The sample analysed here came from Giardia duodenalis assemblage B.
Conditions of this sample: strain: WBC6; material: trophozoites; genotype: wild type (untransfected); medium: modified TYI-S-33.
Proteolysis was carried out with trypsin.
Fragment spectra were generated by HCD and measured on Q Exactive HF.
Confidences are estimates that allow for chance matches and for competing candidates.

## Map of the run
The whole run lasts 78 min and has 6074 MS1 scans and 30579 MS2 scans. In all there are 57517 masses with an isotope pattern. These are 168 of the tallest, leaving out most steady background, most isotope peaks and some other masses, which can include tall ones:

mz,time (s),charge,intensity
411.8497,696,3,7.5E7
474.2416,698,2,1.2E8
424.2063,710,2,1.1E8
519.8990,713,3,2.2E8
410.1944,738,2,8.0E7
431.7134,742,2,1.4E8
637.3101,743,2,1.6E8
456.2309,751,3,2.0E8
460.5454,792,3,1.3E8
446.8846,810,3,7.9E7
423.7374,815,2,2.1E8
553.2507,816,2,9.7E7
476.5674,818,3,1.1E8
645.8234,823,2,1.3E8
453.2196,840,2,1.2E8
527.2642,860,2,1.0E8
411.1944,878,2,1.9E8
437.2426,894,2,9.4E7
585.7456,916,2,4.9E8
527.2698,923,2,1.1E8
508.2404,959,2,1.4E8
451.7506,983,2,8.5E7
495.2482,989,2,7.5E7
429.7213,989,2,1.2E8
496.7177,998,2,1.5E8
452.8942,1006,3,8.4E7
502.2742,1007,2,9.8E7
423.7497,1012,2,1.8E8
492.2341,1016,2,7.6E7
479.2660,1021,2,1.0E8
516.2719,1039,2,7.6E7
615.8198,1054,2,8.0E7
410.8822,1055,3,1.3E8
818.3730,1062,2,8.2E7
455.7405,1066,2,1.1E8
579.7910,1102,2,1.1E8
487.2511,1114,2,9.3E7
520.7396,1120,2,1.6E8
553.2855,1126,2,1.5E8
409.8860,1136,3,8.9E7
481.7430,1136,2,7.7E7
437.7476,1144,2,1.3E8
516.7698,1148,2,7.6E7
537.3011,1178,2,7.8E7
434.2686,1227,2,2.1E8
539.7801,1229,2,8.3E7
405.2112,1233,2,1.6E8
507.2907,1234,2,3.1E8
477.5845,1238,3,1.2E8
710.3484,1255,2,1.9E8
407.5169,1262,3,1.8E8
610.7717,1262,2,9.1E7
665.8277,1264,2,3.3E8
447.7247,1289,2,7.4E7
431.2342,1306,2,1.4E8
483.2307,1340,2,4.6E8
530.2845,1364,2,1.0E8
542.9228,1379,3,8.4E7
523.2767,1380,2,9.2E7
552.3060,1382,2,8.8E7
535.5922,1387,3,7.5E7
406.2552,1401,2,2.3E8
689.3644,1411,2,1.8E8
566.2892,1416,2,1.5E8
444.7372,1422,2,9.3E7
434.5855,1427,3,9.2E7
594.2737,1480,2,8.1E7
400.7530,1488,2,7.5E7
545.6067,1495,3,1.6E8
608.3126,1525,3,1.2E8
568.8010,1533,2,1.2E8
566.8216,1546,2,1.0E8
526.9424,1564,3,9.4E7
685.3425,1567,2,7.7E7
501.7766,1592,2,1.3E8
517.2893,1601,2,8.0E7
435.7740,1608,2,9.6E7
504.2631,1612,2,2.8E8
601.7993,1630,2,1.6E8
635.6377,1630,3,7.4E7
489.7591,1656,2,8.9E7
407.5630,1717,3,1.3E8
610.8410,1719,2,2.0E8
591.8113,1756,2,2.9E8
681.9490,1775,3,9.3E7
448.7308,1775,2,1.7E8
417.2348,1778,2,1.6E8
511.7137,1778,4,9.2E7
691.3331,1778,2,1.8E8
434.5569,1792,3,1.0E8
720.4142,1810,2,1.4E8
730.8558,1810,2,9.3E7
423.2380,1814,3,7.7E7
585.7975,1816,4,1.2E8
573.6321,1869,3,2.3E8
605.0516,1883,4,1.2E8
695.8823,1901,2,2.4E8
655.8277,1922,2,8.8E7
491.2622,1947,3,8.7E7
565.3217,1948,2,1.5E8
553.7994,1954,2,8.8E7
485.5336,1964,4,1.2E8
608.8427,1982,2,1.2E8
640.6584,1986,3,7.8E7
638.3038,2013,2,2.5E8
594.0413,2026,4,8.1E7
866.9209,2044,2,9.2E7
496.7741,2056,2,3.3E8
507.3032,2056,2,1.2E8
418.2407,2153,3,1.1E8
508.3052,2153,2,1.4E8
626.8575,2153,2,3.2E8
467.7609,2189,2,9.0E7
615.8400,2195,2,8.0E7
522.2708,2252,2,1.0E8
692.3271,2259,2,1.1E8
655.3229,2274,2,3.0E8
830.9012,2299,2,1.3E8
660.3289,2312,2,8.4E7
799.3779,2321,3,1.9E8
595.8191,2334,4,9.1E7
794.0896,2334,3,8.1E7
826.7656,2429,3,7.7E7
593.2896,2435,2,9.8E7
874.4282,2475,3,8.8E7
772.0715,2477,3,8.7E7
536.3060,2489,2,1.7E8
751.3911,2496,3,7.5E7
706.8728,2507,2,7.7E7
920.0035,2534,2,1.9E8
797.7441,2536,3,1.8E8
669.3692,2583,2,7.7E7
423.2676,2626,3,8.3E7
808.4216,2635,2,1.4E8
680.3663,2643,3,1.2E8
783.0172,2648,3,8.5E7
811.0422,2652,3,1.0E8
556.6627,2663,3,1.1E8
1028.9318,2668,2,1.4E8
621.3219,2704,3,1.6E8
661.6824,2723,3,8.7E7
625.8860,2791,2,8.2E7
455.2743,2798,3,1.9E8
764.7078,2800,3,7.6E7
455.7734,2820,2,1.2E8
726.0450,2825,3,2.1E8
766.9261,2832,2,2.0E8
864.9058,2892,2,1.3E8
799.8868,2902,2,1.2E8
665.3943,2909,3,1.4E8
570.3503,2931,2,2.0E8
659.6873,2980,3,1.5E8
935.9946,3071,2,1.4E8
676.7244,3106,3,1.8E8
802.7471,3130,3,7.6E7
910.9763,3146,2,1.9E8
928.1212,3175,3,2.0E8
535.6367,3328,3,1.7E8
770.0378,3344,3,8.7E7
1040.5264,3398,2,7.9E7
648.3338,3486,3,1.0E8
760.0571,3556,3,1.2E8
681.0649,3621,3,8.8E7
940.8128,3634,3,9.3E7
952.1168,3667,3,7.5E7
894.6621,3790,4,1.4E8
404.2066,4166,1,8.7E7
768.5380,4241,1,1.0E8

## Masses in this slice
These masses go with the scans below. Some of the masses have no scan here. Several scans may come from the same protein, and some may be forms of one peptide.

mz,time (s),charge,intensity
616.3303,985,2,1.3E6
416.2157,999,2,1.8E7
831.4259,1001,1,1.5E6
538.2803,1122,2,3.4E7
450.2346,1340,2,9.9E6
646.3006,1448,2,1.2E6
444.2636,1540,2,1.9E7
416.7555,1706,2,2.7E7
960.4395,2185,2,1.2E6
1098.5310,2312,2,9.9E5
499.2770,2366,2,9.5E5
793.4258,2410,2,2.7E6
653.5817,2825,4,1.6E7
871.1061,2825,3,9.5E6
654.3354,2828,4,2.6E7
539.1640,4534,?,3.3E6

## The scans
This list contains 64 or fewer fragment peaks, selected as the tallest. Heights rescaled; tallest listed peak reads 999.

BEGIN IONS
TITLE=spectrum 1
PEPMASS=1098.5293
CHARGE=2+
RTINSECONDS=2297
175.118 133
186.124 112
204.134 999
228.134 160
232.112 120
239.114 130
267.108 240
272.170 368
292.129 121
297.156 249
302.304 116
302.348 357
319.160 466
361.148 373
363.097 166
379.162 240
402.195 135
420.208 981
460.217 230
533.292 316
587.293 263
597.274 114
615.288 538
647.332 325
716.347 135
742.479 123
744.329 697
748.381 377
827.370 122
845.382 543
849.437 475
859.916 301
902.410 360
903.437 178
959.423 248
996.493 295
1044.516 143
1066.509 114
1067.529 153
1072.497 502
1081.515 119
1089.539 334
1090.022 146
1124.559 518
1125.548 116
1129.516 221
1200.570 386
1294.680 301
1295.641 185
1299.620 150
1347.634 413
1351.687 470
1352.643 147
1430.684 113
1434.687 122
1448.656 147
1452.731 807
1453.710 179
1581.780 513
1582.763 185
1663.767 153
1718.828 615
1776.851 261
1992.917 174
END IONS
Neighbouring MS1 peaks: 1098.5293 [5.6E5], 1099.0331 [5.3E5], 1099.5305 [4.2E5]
Assigned peaks: 204.134 y(2), 319.160 y(3), 420.208 y(4), 533.292 y(5), 647.332 y(6), 748.381 y(7), 849.437 y(8), 996.493 y(9), 1067.529 y(10), 1124.559 y(11), 1294.680 y(13), 1351.687 y(14), 1452.731 y(15), 1581.780 y(16), 1718.828 y(17), 859.916 y(17)++, 292.129 b(3), 379.162 b(4), 615.288 b(6), 744.329 b(7), 845.382 b(8), 902.410 b(9), 959.423 b(10), 1072.497 b(11), 1129.516 b(12), 1200.570 b(13), 1347.634 b(14), 1448.656 b(15), 1663.767 b(17), 1776.851 b(18), 1992.917 b(20), 186.124 y(2)-H2O, 402.195 y(4)-H2O, 361.148 b(4)-H2O, 460.217 b(5)-H2O, 597.274 b(6)-H2O, 827.370 b(8)-H2O, 1430.684 b(15)-H2O, 587.293 a(6), 1044.516 a(11), 1089.539 p-H2O++, 1090.022 p-NH3++, 228.134 int NI, 239.114 int HE-CO, 267.108 int HE
Rank 1: GAYSVHETGGLGAFTTNITDGK
Reliability: very high

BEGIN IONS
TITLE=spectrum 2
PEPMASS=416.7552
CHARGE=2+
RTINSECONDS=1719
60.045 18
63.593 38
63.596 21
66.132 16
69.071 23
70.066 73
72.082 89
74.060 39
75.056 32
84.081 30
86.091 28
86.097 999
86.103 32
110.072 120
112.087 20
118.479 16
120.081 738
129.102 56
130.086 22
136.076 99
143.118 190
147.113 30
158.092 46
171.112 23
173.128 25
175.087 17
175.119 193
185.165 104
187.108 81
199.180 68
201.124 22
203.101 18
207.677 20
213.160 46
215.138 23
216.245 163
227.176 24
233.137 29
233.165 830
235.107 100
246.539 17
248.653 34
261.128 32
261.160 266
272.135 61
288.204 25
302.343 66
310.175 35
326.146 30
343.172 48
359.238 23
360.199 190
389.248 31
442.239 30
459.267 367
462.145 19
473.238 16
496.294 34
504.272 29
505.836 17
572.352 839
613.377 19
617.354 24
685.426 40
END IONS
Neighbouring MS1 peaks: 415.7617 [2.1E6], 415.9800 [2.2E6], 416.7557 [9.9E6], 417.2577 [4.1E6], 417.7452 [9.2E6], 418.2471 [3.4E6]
Assigned peaks: 175.119 y(1), 360.199 y(3), 459.267 y(4), 572.352 y(5), 261.160 b(2), 158.092 y(1)-NH3, 272.135 y(2)-NH3, 343.172 y(3)-NH3, 442.239 y(4)-NH3, 233.165 a(2), 143.118 int VA-CO, 171.112 int VA, 185.165 int IV-CO, 199.180 int II-CO, 213.160 int IV, 227.176 int II, 72.082 immonium V, 86.097 immonium L/I, 112.087 immonium R-NH3, 120.081 immonium F
Rank 1: FIIVANR
Reliability: very high
Protein: 40S ribosomal protein S7 (QR46_3263, A0A132NRT3)

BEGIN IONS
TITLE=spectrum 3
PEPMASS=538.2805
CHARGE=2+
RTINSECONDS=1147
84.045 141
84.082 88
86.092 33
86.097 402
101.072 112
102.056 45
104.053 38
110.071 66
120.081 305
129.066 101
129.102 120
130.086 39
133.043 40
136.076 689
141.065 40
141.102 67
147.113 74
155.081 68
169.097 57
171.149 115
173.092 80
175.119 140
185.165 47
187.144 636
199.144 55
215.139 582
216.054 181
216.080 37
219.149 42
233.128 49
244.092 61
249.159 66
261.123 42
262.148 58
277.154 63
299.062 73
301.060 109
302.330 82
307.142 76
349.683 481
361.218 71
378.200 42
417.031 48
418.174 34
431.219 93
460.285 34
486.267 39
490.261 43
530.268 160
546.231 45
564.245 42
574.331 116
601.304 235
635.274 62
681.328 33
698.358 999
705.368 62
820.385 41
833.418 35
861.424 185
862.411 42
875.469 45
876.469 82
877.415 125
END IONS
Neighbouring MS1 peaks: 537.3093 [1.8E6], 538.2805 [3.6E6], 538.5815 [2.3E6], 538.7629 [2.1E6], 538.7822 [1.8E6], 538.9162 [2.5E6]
Assigned peaks: 175.119 y(1), 530.268 y(5), 601.304 y(6), 698.358 y(7), 349.683 y(7)++, 861.424 y(8), 431.219 y(8)++, 215.139 b(2), 378.200 b(3), 681.328 y(7)-NH3, 187.144 a(2), 101.072 int AG-CO, 129.066 int AG, 141.102 int PA-CO, 169.097 int PA, 233.128 int YP-CO, 249.159 int LY-CO, 261.123 int YP, 277.154 int LY, 86.097 immonium L/I, 136.076 immonium Y
Rank 1: TLYPAGSNPR
Reliability: very high
Protein: 40S ribosomal protein S7 (QR46_3263, A0A132NRT3)

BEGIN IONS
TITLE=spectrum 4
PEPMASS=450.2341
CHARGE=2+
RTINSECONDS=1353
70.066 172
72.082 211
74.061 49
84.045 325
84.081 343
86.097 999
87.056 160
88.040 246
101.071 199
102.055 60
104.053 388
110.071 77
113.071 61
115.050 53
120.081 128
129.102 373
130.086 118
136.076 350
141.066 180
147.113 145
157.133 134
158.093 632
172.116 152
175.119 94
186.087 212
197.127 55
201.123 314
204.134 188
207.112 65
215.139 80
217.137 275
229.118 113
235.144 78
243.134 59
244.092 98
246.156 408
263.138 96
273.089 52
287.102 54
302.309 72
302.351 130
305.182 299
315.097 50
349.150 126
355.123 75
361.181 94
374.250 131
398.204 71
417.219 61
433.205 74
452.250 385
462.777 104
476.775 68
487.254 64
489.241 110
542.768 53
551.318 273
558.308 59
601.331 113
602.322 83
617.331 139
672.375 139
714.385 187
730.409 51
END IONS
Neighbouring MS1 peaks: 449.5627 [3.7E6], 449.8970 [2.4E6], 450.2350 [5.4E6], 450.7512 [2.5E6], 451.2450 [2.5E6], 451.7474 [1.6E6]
Assigned peaks: 147.113 y(1), 204.134 y(2), 305.182 y(3), 452.250 y(4), 551.318 y(5), 714.385 y(6), 186.087 b(2), 349.150 b(3), 129.102 y(1)-H2O, 130.086 y(1)-NH3, 87.056 a(1), 158.093 a(2), 72.082 immonium V, 74.061 immonium T, 84.081 immonium K-NH3, 120.081 immonium F, 136.076 immonium Y
Rank 1: NAYVFTGK
Reliability: very high
Protein: 40S ribosomal protein S7 (QR46_3263, A0A132NRT3)

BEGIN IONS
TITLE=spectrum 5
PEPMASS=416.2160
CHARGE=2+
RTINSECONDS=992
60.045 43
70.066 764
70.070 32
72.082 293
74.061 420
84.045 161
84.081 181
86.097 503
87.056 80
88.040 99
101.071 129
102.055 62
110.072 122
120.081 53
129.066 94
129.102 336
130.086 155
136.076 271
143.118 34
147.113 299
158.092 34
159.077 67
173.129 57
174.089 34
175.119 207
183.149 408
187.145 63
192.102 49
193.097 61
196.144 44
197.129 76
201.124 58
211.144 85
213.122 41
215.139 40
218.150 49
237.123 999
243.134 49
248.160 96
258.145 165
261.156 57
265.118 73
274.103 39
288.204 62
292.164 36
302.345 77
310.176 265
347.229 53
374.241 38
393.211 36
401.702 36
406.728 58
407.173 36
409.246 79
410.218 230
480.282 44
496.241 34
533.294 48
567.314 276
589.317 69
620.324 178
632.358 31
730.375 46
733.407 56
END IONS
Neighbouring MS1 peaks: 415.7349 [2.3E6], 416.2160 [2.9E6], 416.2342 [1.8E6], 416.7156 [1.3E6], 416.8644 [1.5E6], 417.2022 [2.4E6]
Assigned peaks: 147.113 y(1), 310.176 y(2), 409.246 y(3), 480.282 y(4), 567.314 y(5), 730.375 y(6), 265.118 b(2), 129.102 y(1)-H2O, 130.086 y(1)-NH3, 292.164 y(2)-H2O, 74.061 a(1), 237.123 a(2), 258.145 int SAV, 60.045 immonium S, 72.082 immonium V, 84.081 immonium K-NH3, 136.076 immonium Y
Rank 1: TYSAVYK
Reliability: very high
Protein: 40S ribosomal protein S7 (QR46_3263, A0A132NRT3)

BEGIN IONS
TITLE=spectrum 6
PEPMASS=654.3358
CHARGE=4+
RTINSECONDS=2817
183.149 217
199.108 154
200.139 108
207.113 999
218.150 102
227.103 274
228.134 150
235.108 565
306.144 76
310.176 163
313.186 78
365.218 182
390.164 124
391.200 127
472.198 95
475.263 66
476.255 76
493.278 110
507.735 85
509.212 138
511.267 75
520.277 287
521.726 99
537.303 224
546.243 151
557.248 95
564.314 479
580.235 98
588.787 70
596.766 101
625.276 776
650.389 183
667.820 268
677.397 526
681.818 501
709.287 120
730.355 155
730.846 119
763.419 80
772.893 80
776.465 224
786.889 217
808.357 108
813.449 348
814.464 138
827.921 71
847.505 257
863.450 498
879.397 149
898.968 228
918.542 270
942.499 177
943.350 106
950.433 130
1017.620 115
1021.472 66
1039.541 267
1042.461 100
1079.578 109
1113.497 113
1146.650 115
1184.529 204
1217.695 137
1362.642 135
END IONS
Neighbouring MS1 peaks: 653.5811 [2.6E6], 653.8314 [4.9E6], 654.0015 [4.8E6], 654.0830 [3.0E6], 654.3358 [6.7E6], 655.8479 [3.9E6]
Assigned peaks: 310.176 y(2), 537.303 y(4), 650.389 y(5), 813.449 y(6), 942.499 y(7), 1039.541 y(8), 520.277 y(8)++, 596.766 b(11)++, 625.276 b(12)++, 1362.642 b(13), 681.818 b(13)++, 786.889 b(15)++, 511.267 y(8)-H2O++, 827.921 y(14)-NH3++, 390.164 int PEY, 391.200 int YIN
Rank 1: SALSEHLSDDHGIPLPEYINLYK picked at isotope +3
Reliability: high

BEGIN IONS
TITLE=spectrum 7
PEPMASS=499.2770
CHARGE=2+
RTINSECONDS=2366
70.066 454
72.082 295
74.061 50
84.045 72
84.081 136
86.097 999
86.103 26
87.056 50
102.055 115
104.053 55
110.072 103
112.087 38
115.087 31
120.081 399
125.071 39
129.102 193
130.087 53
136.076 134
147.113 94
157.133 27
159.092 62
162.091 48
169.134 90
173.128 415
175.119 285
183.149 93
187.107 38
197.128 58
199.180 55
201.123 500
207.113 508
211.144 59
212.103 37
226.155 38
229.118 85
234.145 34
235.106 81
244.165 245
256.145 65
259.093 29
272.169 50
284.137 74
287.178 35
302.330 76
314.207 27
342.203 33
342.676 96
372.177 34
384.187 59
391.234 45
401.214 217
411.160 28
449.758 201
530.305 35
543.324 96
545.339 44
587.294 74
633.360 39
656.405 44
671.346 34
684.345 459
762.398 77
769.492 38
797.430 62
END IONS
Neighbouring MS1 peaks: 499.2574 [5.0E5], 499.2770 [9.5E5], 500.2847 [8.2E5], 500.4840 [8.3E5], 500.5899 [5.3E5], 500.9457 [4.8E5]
Assigned peaks: 175.119 y(1), 401.214 y(3), 587.294 y(4), 684.345 y(5), 342.676 y(5)++, 797.430 y(6), 201.123 b(2), 314.207 b(3), 384.187 y(3)-NH3, 173.128 a(2), 183.149 int LP-CO, 211.144 int LP, 256.145 int PW-CO, 284.137 int PW, 70.066 immonium P, 84.045 immonium E-H2O, 86.097 immonium L/I, 102.055 immonium E, 112.087 immonium R-NH3, 159.092 immonium W
Rank 1: SILPWPER
Reliability: very high

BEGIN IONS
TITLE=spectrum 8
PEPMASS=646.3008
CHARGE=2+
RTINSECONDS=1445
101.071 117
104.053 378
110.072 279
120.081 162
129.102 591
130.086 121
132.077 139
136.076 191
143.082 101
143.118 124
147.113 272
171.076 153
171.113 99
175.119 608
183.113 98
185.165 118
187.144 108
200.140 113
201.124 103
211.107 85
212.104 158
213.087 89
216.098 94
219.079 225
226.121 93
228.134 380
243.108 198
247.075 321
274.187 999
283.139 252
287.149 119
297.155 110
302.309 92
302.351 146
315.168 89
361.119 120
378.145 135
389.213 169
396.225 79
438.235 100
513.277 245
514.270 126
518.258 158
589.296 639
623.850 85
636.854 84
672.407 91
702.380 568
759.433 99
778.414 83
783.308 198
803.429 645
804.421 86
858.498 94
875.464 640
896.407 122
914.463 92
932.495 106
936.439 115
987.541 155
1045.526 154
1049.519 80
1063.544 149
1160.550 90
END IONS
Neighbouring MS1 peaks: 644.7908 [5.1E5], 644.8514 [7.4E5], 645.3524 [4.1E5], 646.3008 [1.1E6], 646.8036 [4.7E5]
Assigned peaks: 175.119 y(1), 274.187 y(2), 389.213 y(3), 518.258 y(4), 589.296 y(5), 702.380 y(6), 803.429 y(7), 1045.526 y(9), 1160.550 y(10), 247.075 b(2), 361.119 b(3), 914.463 y(8)-NH3, 514.270 y(9)-H2O++, 219.079 a(2), 243.108 int NQ, 101.071 immonium Q, 104.053 immonium M
Rank 1: MDNQTLAEDVR
Reliability: very high
Another precursor seems to contribute: INSTPGMQTTLK (2+, m/z 645.84): 147.113 y(1), 228.134 b(2), 315.168 b(3), 778.414 y(7), 875.464 y(8), 1063.544 y(10)

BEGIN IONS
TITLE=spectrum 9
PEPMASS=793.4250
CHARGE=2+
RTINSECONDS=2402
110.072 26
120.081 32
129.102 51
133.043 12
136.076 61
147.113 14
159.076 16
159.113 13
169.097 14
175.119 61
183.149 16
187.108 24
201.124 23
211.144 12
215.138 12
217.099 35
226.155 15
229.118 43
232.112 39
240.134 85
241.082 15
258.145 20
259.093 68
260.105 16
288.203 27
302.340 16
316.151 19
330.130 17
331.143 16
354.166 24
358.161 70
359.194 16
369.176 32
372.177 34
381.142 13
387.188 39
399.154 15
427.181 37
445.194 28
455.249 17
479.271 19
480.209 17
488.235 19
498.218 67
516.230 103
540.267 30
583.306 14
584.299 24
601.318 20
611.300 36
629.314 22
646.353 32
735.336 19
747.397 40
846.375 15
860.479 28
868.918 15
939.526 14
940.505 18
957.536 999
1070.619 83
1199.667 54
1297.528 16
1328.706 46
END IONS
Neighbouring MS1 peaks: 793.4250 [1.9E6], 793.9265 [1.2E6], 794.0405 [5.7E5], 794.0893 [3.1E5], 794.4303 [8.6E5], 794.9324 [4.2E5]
Assigned peaks: 175.119 y(1), 646.353 y(6), 747.397 y(7), 860.479 y(8), 957.536 y(9), 479.271 y(9)++, 1070.619 y(10), 1199.667 y(11), 1328.706 y(12), 159.076 b(2), 258.145 b(3), 387.188 b(4), 516.230 b(5), 629.314 b(6), 940.505 b(9), 939.526 y(9)-H2O, 240.134 b(3)-H2O, 369.176 b(4)-H2O, 498.218 b(5)-H2O, 611.300 b(6)-H2O, 359.194 a(4), 488.235 a(5), 601.318 a(6), 159.113 int SV-CO, 169.097 int SV-H2O, 183.149 int IP-CO, 187.108 int SV, 201.124 int VE-CO, 211.144 int IP, 215.138 int LT, 229.118 int VE, 241.082 int EE-H2O, 259.093 int EE, 316.151 int SVE, 354.166 int EEI-H2O, 358.161 int VEE, 372.177 int EEI, 445.194 int SVEE
Rank 1: ASVEEIPLTSAALER
Reliability: very high

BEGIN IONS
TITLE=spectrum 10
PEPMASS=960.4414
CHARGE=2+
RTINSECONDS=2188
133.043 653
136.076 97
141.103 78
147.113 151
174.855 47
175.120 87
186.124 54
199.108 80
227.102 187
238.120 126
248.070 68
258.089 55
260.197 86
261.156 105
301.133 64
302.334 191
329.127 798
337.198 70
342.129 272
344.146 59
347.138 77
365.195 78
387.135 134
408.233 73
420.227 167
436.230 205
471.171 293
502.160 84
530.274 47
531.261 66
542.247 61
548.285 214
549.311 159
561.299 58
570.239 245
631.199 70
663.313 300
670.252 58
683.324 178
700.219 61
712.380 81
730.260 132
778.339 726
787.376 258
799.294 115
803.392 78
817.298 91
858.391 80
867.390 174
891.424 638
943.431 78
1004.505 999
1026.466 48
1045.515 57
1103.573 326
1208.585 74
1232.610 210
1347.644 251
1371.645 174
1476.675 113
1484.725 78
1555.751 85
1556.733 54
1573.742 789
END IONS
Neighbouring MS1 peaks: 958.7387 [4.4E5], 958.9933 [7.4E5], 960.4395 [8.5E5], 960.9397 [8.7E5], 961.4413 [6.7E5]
Assigned peaks: 147.113 y(1), 260.197 y(2), 420.227 y(3), 548.285 y(4), 663.313 y(5), 778.339 y(6), 891.424 y(7), 1004.505 y(8), 1103.573 y(9), 1232.610 y(10), 1347.644 y(11), 1476.675 y(12), 1573.742 y(13), 787.376 y(13)++, 867.390 y(14)++, 347.138 b(3), 817.298 b(7), 530.274 y(4)-H2O, 531.261 y(4)-NH3, 858.391 y(14)-H2O++, 329.127 b(3)-H2O, 670.252 b(6)-H2O, 799.294 b(7)-H2O, 199.108 int PE-CO, 227.102 int PE, 248.070 int SC[+57.0215], 258.089 int C[+57.0215]P, 342.129 int PED, 344.146 int DEV, 387.135 int C[+57.0215]PE, 471.171 int PEDE, 502.160 int C[+57.0215]PED, 570.239 int PEDEV, 683.324 int PEDEVL, 133.043 immonium C(cam)
Rank 1: VSC[+57.0215]PEDEVLIDDQC[+57.0215]IK
Reliability: very high

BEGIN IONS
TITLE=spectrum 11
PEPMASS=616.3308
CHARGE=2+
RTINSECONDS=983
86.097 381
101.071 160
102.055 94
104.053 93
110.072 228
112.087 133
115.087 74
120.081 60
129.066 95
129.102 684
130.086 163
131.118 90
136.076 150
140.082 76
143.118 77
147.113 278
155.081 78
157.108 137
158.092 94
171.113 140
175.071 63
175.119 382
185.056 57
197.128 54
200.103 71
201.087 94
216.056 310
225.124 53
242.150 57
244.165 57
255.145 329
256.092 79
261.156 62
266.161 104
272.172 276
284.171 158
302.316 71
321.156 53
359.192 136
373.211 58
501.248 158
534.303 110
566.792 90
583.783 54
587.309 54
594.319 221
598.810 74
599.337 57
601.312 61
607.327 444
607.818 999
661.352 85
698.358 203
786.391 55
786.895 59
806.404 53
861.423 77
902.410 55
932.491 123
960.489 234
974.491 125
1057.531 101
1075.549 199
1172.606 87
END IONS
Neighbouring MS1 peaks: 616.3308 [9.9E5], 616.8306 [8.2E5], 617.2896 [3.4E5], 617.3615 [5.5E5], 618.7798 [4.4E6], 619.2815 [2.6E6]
Compared with scan 3, the neutral mass is about 156.10 Da heavier. Recurring here: that scan's y(1), y(6), y(7) and y(8). Moved by the same mass: scan 3's b(3) to 534.303 (b(4) here).
Assigned peaks: 175.119 y(1), 272.172 y(2), 601.312 y(6), 698.358 y(7), 861.423 y(8), 1075.549 y(10), 534.303 b(4), 960.489 b(9), 1057.531 b(10), 157.108 y(1)-H2O, 158.092 y(1)-NH3, 255.145 y(2)-NH3, 932.491 a(9), 607.327 p-H2O++, 607.818 p-NH3++, 101.071 int AG-CO, 129.066 int AG, 86.097 immonium L/I, 112.087 immonium R-NH3, 136.076 immonium Y
Rank 1: RTLYPAGSNPR
Reliability: very high
Protein: 40S ribosomal protein S7 (QR46_3263, A0A132NRT3)

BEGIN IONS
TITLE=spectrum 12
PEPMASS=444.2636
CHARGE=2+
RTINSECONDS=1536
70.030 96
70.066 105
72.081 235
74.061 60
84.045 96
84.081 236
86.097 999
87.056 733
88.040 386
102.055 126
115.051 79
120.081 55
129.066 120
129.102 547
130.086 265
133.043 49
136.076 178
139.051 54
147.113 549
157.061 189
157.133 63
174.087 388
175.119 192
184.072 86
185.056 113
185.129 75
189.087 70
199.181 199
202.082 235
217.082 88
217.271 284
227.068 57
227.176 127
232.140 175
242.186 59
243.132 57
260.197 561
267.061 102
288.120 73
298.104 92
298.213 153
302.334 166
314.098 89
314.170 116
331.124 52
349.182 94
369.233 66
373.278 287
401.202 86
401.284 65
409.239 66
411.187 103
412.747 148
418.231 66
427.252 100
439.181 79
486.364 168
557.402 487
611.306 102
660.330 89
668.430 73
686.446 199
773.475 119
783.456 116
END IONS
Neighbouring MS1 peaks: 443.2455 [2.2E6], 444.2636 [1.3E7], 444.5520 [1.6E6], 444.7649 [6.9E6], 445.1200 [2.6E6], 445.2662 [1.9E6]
Assigned peaks: 147.113 y(1), 260.197 y(2), 373.278 y(3), 486.364 y(4), 557.402 y(5), 686.446 y(6), 773.475 y(7), 202.082 b(2), 331.124 b(3), 129.102 y(1)-H2O, 130.086 y(1)-NH3, 242.186 y(2)-H2O, 668.430 y(6)-H2O, 184.072 b(2)-H2O, 185.056 b(2)-NH3, 314.098 b(3)-NH3, 611.306 b(6)-NH3, 87.056 a(1), 174.087 a(2), 157.133 int AL-CO, 185.129 int AL, 189.087 int SE-CO, 199.181 int LI-CO, 217.082 int SE, 227.176 int LI, 288.120 int SEA, 298.213 int ALI, 314.170 int EAL, 401.202 int SEAL, 427.252 int EALI, 84.045 immonium E-H2O, 84.081 immonium K-NH3, 86.097 immonium L/I, 102.055 immonium E
Rank 1: NSEALILK
Reliability: very high
Protein: 40S ribosomal protein S7 (QR46_3263, A0A132NRT3)

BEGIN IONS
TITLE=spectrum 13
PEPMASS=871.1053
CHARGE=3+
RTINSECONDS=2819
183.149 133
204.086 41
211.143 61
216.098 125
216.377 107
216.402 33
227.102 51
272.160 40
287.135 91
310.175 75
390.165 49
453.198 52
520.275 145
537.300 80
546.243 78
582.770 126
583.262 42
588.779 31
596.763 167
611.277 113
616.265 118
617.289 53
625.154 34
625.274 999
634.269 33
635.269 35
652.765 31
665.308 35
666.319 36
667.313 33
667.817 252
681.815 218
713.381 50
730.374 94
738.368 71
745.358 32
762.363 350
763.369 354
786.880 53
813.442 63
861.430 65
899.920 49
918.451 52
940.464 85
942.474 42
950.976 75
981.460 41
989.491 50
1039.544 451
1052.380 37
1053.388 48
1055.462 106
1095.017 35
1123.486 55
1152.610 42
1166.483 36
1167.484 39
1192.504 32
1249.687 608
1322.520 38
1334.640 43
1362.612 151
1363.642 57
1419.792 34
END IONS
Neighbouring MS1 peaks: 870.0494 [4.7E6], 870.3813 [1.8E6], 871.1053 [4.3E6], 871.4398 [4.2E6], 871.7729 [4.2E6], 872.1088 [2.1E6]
Assigned peaks: 310.175 y(2), 537.300 y(4), 813.442 y(6), 1039.544 y(8), 520.275 y(8)++, 1152.610 y(9), 1249.687 y(10), 1419.792 y(12), 272.160 b(3), 738.368 b(7), 1055.462 b(10), 1192.504 b(11), 596.763 b(11)++, 625.274 b(12)++, 1362.612 b(13), 681.815 b(13)++, 786.880 b(15)++, 899.920 b(17)++, 981.460 b(18)++, 1095.017 b(20)++, 616.265 b(12)-H2O++, 183.149 int IP-CO, 211.143 int IP, 227.102 int PE, 390.165 int PEY, 617.289 int PEYIN, 713.381 int PLPEYI, 730.374 int PEYINL
Rank 1: SALSEHLSDDHGIPLPEYINLYK
Reliability: very high

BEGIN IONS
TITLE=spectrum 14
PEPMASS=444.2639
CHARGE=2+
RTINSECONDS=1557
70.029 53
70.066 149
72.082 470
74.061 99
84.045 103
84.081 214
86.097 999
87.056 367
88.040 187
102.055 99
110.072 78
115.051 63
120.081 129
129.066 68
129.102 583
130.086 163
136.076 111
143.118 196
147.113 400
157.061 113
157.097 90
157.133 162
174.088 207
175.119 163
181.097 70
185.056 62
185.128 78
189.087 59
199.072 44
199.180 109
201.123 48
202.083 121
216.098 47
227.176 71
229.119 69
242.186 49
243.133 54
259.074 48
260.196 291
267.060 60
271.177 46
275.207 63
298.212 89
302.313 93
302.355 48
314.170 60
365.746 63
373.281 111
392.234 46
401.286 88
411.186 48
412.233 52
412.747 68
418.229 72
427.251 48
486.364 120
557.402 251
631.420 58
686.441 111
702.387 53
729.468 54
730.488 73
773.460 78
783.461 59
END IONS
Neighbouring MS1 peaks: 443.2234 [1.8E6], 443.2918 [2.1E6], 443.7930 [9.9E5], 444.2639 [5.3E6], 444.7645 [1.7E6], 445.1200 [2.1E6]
The same precursor as scan 12 and at about the same time. The peaks in common include that scan's b(2), y(1), y(2), y(3), y(4), y(5) and y(6).
Assigned peaks: 147.113 y(1), 260.196 y(2), 373.281 y(3), 486.364 y(4), 557.402 y(5), 686.441 y(6), 202.083 b(2), 129.102 y(1)-H2O, 130.086 y(1)-NH3, 242.186 y(2)-H2O, 185.056 b(2)-NH3, 87.056 a(1), 174.088 a(2), 298.212 int ALI, 314.170 int EAL, 84.045 immonium E-H2O, 84.081 immonium K-NH3, 86.097 immonium L/I, 102.055 immonium E
Rank 1: NSEALILK
Reliability: very high
Protein: 40S ribosomal protein S7 (QR46_3263, A0A132NRT3)

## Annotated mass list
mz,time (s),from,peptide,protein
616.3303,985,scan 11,RTLYPAGSNPR,40S ribosomal protein S7 (A0A132NRT3)
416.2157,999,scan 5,TYSAVYK,40S ribosomal protein S7 (A0A132NRT3)
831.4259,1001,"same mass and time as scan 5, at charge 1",TYSAVYK,40S ribosomal protein S7 (A0A132NRT3)
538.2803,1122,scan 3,TLYPAGSNPR,40S ribosomal protein S7 (A0A132NRT3)
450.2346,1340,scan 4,NAYVFTGK,40S ribosomal protein S7 (A0A132NRT3)
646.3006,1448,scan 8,MDNQTLAEDVR,-
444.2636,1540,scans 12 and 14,NSEALILK,40S ribosomal protein S7 (A0A132NRT3)
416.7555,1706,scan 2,FIIVANR,40S ribosomal protein S7 (A0A132NRT3)
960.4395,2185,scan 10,VSC[+57.0215]PEDEVLIDDQC[+57.0215]IK,-
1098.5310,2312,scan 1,GAYSVHETGGLGAFTTNITDGK,-
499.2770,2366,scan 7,SILPWPER,-
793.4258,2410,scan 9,ASVEEIPLTSAALER,-
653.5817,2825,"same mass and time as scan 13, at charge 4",SALSEHLSDDHGIPLPEYINLYK,-
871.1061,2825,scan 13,SALSEHLSDDHGIPLPEYINLYK,-
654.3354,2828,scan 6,SALSEHLSDDHGIPLPEYINLYK picked at isotope +3,-
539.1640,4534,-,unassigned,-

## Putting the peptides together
- Scans 2, 3, 4, 5, 11, 12 and 14: 6 peptides of 40S ribosomal protein S7 (QR46_3263, A0A132NRT3). These scans cover residues 87-94, 104-110, 115-122, 154-164 and 183-189 of its 201 residues.